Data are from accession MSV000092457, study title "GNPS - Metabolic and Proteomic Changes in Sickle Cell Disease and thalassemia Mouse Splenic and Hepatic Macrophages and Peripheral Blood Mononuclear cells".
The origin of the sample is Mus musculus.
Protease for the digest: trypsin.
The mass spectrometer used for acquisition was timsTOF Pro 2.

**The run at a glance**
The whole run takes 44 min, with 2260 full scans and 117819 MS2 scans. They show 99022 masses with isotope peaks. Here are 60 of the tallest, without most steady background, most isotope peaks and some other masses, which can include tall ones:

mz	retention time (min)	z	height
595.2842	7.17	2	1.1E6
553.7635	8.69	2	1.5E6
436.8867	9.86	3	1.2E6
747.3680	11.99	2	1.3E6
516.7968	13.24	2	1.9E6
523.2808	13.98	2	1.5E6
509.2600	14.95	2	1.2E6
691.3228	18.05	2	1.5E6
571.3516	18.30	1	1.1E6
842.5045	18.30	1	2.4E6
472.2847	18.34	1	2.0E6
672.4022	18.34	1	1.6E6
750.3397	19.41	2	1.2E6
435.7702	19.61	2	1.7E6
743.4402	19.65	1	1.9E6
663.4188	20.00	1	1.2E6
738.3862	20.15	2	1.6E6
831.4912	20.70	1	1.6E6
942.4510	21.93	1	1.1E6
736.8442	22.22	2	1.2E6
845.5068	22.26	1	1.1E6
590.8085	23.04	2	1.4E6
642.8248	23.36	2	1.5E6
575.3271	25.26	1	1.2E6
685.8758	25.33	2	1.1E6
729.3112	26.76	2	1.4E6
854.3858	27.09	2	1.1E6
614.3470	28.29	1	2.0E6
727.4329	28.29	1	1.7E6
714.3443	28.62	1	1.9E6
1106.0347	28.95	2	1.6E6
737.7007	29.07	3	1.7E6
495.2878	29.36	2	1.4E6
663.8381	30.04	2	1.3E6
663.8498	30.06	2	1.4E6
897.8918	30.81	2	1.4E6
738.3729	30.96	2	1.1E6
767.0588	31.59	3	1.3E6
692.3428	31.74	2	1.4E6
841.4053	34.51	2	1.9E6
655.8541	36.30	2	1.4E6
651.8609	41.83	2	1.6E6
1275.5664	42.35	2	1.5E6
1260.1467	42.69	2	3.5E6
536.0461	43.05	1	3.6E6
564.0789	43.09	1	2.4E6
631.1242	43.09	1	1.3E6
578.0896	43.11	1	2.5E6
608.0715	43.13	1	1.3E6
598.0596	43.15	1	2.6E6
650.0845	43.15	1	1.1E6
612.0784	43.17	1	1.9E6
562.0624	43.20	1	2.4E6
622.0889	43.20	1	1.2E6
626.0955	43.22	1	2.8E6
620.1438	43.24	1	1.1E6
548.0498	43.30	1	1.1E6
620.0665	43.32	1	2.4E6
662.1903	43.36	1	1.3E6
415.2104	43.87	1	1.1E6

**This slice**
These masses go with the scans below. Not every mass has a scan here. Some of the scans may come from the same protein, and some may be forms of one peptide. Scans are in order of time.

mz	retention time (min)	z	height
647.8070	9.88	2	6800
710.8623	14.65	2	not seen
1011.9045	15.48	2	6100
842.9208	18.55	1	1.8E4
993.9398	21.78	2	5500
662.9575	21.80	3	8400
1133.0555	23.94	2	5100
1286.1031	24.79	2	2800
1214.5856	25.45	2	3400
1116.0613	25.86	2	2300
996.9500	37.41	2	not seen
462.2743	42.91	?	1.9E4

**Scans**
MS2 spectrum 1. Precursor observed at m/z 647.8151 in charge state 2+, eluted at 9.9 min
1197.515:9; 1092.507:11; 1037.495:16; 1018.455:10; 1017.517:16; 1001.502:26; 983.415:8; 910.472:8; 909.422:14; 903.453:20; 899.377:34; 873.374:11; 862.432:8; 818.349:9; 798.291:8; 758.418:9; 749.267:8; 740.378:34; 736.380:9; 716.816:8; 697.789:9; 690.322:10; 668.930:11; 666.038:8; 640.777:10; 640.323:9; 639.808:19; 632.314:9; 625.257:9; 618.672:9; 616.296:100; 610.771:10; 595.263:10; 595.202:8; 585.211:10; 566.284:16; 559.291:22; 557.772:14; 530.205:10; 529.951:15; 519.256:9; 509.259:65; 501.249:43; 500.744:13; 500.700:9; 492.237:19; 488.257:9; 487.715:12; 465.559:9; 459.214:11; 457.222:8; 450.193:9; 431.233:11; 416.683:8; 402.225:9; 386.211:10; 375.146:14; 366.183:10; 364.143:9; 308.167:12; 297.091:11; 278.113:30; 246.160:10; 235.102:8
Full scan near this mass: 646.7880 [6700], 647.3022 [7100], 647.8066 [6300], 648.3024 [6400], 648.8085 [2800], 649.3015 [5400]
Labelled peaks: 278.113 is b2 | 386.211 is y3 | 500.744 is y8-17^2 | 509.259 is y8^2 | 557.772 is y9-17^2 | 566.284 is y9^2 | 632.314 is int. PYTNR | 740.378 is y6-17 | 903.453 is y7-17 | 909.422 is b7 | 1017.517 is y8
Match: YNPYTNRPNR
ID confidence: highly likely, 90%
Protein: Nuclear RNA export factor 1 (Nxf1, Q99JX7)

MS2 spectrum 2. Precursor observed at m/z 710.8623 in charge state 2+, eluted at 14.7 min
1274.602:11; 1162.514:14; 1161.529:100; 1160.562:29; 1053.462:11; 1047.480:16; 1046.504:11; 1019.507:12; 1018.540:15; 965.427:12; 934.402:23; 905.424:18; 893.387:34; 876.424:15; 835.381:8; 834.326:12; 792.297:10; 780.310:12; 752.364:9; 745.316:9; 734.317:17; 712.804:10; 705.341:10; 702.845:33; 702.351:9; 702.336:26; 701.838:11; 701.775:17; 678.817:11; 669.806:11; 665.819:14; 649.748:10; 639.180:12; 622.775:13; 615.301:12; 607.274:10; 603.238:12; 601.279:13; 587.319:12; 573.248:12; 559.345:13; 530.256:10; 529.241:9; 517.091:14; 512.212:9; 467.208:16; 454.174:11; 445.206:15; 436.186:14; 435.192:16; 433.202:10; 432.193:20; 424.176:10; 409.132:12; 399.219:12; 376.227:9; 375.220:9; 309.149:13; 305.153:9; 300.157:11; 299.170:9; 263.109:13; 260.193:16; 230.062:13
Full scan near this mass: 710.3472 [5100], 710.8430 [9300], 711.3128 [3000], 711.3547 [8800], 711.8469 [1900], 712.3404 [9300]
Labelled peaks: 260.193 is y2 | 375.220 is y3 | 399.219 is y7-18^2 | 435.192 is b3 | 467.208 is b8^2 | 559.345 is y5 | 702.351 is precursor-17^2 | 734.317 is b6 | 1046.504 is b9 | 1161.529 is b10 | 1274.602 is b11
Match: RYDGNQQALDLK
ID confidence: almost certain, 99%
Protein: Nuclear RNA export factor 1 (Nxf1, Q99JX7)

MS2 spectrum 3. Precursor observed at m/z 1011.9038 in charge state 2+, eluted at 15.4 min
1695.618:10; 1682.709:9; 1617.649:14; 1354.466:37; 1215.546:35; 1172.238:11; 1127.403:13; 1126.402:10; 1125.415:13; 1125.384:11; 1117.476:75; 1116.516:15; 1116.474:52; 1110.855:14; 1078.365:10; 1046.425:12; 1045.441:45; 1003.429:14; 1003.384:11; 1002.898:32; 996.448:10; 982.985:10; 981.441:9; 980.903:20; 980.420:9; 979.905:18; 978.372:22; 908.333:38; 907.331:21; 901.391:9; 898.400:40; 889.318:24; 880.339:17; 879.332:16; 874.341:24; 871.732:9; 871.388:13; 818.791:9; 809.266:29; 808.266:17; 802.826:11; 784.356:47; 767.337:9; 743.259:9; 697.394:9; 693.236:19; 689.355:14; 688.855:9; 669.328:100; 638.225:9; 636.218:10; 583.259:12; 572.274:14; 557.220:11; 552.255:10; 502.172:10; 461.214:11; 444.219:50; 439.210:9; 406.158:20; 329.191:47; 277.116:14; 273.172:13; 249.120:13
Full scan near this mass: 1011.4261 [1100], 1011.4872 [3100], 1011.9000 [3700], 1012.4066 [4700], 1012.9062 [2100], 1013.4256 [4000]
Labelled peaks: 249.120 is a2 | 277.116 is b2 | 329.191 is y3 | 406.158 is b3 | 444.219 is y4 | 572.274 is y5 | 636.218 is b5 | 669.328 is y6 | 693.236 is b6 | 767.337 is y7-17 | 784.356 is y7 | 808.266 is b7 | 879.332 is a8 | 880.339 is a8+i | 889.318 is b8-18 | 898.400 is y8 | 907.331 is b8 | 978.372 is b9 | 979.905 is precursor-64^2 | 981.441 is y9-64 | 1002.898 is precursor-18^2 | 1003.384 is precursor-17^2 | 1045.441 is y9 | 1116.474 is y10 | 1125.415 is b10 | 1215.546 is y11 | 1354.466 is b12 | 1617.649 is y15
Match: FEEDDGDVAM[Oxidation]NDPQDGPR
ID confidence: almost certain, 99%
Protein: Nuclear RNA export factor 1 (Nxf1, Q99JX7)

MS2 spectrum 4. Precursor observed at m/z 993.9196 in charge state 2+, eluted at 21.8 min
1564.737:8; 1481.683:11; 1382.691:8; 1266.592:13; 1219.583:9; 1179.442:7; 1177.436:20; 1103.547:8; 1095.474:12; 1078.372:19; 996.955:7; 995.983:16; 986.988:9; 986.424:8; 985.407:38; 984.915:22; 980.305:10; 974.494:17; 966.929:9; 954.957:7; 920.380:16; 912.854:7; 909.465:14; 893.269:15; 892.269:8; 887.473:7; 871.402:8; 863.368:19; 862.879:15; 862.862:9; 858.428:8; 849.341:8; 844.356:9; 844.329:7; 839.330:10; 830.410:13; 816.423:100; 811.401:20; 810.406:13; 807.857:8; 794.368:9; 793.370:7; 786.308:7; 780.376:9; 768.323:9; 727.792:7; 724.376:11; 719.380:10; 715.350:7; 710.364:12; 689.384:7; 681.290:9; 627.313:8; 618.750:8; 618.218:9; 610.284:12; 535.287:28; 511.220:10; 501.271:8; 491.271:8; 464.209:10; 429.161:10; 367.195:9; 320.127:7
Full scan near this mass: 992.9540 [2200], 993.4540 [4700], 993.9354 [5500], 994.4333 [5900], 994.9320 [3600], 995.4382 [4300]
Labelled peaks: 320.127 is b3 | 367.195 is y3 | 464.209 is y4-17 | 610.284 is y5 | 793.370 is y7-17 | 810.406 is y7 | 839.330 is b15^2 | 862.879 is y15^2 | 892.269 is b7 | 909.465 is y8 | 920.380 is y16^2 | 984.915 is precursor-18^2 | 985.407 is precursor-17^2 | 1078.372 is b9 | 1177.436 is b10
Match: FDGC[Carbamidomethyl]HC[Carbamidomethyl]DSVVSLENGYK
ID confidence: almost certain, 99%
Protein: Alpha-galactosidase A (Gla, P51569)

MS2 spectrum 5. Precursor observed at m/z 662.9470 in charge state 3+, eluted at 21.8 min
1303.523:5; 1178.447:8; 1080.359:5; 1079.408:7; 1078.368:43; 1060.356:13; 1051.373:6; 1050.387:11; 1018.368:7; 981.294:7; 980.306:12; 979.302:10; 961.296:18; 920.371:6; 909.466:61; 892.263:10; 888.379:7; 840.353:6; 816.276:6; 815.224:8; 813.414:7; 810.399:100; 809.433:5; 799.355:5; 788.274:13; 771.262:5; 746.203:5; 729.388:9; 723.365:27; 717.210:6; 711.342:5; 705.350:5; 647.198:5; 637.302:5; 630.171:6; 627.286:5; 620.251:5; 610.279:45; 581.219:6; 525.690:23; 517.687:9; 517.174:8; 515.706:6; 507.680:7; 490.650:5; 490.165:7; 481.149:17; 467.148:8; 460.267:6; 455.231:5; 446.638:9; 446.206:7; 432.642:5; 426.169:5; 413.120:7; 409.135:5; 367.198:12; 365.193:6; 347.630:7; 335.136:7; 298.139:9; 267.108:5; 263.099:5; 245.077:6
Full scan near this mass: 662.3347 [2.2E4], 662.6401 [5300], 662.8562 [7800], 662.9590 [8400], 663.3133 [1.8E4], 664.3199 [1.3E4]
Same neutral mass as scan 4, in a different charge state and at about the same time. Shared peaks include that scan's b7, b9, y3, y5, y7, y8 and y16^2.
Labelled peaks: 263.099 is b2 | 335.136 is int. NGY | 367.198 is y3 | 413.120 is int. HC[Carbamidomethyl]D | 446.638 is b7^2 | 455.231 is y8^2 | 481.149 is b8-18^2 | 610.279 is y5 | 705.350 is y6-18 | 723.365 is y6 | 810.399 is y7 | 892.263 is b7 | 909.466 is y8 | 920.371 is y16^2 | 961.296 is b8-18 | 979.302 is b8 | 980.306 is b8+i | 1060.356 is b9-18 | 1078.368 is b9
Match: FDGC[Carbamidomethyl]HC[Carbamidomethyl]DSVVSLENGYK
ID confidence: almost certain, 99%
Protein: Alpha-galactosidase A (Gla, P51569)

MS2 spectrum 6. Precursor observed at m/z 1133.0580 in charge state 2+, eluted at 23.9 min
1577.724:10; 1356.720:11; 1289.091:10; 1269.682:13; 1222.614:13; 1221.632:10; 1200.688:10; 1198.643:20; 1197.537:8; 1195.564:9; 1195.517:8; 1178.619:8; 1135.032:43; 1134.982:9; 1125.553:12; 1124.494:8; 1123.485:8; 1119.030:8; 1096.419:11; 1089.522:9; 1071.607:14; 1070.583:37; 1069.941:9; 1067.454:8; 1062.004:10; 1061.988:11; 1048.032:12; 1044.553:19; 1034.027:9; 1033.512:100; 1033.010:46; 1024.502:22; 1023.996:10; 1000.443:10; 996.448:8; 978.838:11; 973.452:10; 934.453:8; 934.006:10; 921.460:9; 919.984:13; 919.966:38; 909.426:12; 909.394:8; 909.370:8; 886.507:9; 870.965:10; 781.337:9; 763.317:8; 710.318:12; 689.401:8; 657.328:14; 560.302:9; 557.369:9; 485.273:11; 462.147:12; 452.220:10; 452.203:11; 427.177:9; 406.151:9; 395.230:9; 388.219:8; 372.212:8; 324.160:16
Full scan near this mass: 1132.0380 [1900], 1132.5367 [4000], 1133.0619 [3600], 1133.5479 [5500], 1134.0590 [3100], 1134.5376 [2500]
Labelled peaks: 427.177 is b4 | 763.317 is b7-18 | 781.337 is b7 | 886.507 is y8 | 909.394 is b9 | 919.966 is y19^2 | 1023.996 is y21-18^2 | 1024.502 is y21-17^2 | 1033.010 is y21^2 | 1033.512 is y21^2+i | 1067.454 is b11 | 1070.583 is y10 | 1124.494 is b12 | 1195.517 is b13 | 1198.643 is y12 | 1269.682 is y13 | 1356.720 is y14 | 1577.724 is b17
Match: AEPEPQEGASAGAPSPTLELASR
ID confidence: highly likely, 90%
Protein: BTB/POZ domain-containing protein KCTD12 (Kctd12, Q6WVG3)

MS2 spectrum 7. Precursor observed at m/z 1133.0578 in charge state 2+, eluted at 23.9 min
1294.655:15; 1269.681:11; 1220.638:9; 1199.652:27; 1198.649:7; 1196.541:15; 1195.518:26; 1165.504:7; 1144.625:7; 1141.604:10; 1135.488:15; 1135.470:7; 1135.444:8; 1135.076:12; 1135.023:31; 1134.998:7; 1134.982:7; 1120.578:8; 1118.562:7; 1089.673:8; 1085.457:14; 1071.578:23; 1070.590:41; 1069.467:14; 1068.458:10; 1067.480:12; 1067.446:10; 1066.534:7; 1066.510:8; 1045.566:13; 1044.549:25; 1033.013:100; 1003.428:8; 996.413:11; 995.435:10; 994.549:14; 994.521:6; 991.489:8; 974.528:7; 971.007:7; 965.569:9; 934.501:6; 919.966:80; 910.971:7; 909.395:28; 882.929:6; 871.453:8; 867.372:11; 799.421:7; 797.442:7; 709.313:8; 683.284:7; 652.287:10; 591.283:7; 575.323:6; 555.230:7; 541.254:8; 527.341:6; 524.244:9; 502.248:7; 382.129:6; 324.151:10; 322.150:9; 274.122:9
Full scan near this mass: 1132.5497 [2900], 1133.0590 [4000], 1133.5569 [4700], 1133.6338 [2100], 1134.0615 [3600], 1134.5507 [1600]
The same precursor as scan 6 and at about the same time. Recurring here: that scan's b9, b13, y10, y12, y13, y19^2 and y21^2.
Labelled peaks: 524.244 is b5 | 575.323 is y5 | 652.287 is b6 | 871.453 is y18^2 | 909.395 is b9 | 910.971 is y19-18^2 | 919.966 is y19^2 | 996.413 is b10 | 1033.013 is y21^2 | 1067.480 is b11 | 1070.590 is y10 | 1141.604 is y11 | 1195.518 is b13 | 1198.649 is y12 | 1269.681 is y13
Match: AEPEPQEGASAGAPSPTLELASR
ID confidence: highly likely, 90%
Protein: BTB/POZ domain-containing protein KCTD12 (Kctd12, Q6WVG3)

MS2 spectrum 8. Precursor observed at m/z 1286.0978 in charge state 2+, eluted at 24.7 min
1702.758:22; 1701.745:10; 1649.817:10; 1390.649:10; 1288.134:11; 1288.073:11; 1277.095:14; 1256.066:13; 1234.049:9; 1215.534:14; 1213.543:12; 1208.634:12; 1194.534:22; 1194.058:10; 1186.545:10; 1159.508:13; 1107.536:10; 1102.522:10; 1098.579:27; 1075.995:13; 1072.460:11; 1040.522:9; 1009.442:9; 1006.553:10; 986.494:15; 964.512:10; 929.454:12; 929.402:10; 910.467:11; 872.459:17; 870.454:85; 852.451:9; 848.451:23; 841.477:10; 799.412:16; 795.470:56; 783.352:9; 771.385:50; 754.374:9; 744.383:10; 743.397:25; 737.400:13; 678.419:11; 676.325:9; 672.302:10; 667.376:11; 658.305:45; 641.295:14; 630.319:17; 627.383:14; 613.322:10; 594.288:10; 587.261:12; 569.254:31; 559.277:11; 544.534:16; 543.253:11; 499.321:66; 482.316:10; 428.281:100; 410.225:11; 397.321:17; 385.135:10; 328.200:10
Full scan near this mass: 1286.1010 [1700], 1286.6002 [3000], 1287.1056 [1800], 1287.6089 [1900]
Labelled peaks: 428.281 is y4 | 499.321 is y5 | 569.254 is b6-18 | 587.261 is b6 | 627.383 is y6 | 658.305 is b7 | 743.397 is a8 | 771.385 is b8 | 795.470 is y8 | 852.451 is b9-18 | 870.454 is b9 | 1098.579 is y11 | 1194.058 is y23^2 | 1215.534 is b12 | 1277.095 is precursor-18^2 | 1701.745 is y16
Match: LASEDAALVDDDEESDTPAQAPLAK
ID confidence: highly likely, 90%
Protein: Coiled-coil and C2 domain-containing protein 1B (Cc2d1b, Q8BRN9)

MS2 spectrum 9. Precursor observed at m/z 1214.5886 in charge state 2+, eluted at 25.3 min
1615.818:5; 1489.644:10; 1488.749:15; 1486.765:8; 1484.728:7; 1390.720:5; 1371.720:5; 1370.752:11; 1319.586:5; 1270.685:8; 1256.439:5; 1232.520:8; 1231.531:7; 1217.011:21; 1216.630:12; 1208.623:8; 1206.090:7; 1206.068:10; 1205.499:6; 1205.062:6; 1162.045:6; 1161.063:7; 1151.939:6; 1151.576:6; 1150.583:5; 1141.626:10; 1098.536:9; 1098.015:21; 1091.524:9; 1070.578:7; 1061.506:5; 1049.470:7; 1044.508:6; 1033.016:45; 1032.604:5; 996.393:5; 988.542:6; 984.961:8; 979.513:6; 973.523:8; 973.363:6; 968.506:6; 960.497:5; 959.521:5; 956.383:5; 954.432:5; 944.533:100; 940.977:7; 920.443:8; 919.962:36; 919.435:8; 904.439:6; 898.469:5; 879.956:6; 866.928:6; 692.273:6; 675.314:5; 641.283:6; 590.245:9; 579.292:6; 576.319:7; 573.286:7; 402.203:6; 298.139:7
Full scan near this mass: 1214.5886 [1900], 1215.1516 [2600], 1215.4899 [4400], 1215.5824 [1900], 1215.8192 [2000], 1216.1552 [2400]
Relative to scan 6, this peptide measures about 163.06 Da heavier. Shared peaks include that scan's y10, y19^2 and y21^2. Shifted by that mass: that scan's b4 to 590.245 (b5 here).
Labelled peaks: 590.245 is b5 | 919.962 is y19^2 | 973.523 is y9 | 1033.016 is y21^2 | 1070.578 is y10 | 1141.626 is y11 | 1206.068 is precursor-17^2
Match: YAEPEPQEGASAGAPSPTLELASR
ID confidence: about even, 60%
Protein: BTB/POZ domain-containing protein KCTD12 (Kctd12, Q6WVG3), if the peptide is right

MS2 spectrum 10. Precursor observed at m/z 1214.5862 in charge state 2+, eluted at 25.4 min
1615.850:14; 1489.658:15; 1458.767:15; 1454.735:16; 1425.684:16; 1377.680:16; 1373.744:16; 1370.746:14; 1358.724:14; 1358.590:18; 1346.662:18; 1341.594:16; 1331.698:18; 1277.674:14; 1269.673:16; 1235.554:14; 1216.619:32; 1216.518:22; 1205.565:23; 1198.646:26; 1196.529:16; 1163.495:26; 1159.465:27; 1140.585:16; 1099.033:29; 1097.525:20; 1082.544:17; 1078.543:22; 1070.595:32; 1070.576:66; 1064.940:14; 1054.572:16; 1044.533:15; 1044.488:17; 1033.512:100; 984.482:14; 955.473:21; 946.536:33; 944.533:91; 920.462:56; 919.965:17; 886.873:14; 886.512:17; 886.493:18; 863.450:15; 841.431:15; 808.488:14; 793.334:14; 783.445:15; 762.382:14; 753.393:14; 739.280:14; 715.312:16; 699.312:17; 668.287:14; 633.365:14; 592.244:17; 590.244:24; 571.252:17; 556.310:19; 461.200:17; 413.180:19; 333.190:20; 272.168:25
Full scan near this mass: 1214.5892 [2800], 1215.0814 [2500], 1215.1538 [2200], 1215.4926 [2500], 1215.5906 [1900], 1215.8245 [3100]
Against scan 6, this peptide measures about 163.06 Da heavier. Shared peaks include scan 6's y8, y10, y12, y13 and y19^2. Shifted by that mass: that scan's b4 to 590.244 (b5 here), b13 to 1358.590 (b14 here).
Labelled peaks: 333.190 is y3 | 461.200 is b4 | 590.244 is b5 | 886.493 is y8 | 919.965 is y19^2 | 984.482 is y20^2 | 1070.576 is y10 | 1097.525 is y22^2 | 1159.465 is b11 | 1198.646 is y12 | 1205.565 is precursor-18^2 | 1269.673 is y13 | 1358.590 is b14
Match: YAEPEPQEGASAGAPSPTLELASR
ID confidence: more likely than not, 80%
Protein: BTB/POZ domain-containing protein KCTD12 (Kctd12, Q6WVG3), if the peptide is right

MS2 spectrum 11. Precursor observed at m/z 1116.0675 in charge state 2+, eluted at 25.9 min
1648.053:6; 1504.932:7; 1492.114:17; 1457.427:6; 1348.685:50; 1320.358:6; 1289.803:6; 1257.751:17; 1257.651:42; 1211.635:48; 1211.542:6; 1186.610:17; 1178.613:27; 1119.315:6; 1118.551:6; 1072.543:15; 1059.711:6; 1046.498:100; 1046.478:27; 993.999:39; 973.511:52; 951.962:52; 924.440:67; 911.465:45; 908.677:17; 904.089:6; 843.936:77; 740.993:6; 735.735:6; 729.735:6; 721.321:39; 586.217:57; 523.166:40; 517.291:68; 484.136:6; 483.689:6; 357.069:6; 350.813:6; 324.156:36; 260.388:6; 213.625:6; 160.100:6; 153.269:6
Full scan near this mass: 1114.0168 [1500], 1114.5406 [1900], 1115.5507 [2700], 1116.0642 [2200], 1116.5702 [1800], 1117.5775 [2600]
Labelled peaks: -
Match: not identified

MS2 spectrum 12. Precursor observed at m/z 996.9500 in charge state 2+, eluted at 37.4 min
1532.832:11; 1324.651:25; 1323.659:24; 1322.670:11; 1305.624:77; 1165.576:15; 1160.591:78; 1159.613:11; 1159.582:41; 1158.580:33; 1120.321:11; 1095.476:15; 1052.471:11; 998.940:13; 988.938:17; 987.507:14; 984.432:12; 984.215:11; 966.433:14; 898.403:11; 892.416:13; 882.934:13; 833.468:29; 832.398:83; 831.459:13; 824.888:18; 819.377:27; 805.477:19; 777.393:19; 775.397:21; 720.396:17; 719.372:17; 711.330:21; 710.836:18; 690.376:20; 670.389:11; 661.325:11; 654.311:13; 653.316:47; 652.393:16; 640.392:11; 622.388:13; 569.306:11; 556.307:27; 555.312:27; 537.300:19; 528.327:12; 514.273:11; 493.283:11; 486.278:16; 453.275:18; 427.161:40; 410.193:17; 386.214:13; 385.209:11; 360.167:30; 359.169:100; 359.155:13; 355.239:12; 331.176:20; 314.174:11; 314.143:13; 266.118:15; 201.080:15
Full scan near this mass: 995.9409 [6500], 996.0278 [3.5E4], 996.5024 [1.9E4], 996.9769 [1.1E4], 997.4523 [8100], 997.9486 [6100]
Labelled peaks: 359.169 is int. PFN | 427.161 is b4 | 569.306 is int. PFNPI | 653.316 is y10^2 | 819.377 is y6 | 832.398 is y13^2 | 898.403 is b8 | 966.433 is y7 | 1095.476 is y8 | 1305.624 is y10
Match: C[Pyro-carbamidomethyl]SVPFNPIEFHYENTR
ID confidence: about even, 40%
Protein: Nuclear RNA export factor 1 (Nxf1, Q99JX7), if the peptide is right

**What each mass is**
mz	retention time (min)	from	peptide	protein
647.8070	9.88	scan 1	YNPYTNRPNR	Nxf1
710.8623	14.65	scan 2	RYDGNQQALDLK	Nxf1
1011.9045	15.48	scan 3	FEEDDGDVAM[Oxidation]NDPQDGPR	Nxf1
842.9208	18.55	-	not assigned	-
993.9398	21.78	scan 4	FDGC[Carbamidomethyl]HC[Carbamidomethyl]DSVVSLENGYK	Gla
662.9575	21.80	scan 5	FDGC[Carbamidomethyl]HC[Carbamidomethyl]DSVVSLENGYK	Gla
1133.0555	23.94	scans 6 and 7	AEPEPQEGASAGAPSPTLELASR	Kctd12
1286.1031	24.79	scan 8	LASEDAALVDDDEESDTPAQAPLAK	Cc2d1b
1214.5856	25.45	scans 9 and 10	YAEPEPQEGASAGAPSPTLELASR (uncertain)	Kctd12, if the peptide is right
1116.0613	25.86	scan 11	not assigned	-
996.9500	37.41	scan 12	C[Pyro-carbamidomethyl]SVPFNPIEFHYENTR (only a guess)	Nxf1, if the peptide is right
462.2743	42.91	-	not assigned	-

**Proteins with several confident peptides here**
- Scans 1, 2 and 3: 3 peptides of Nuclear RNA export factor 1 (Nxf1, Q99JX7). These scans cover residues 51-68, 71-80 and 218-229 of its 618 residues. Scan 12 may belong here too.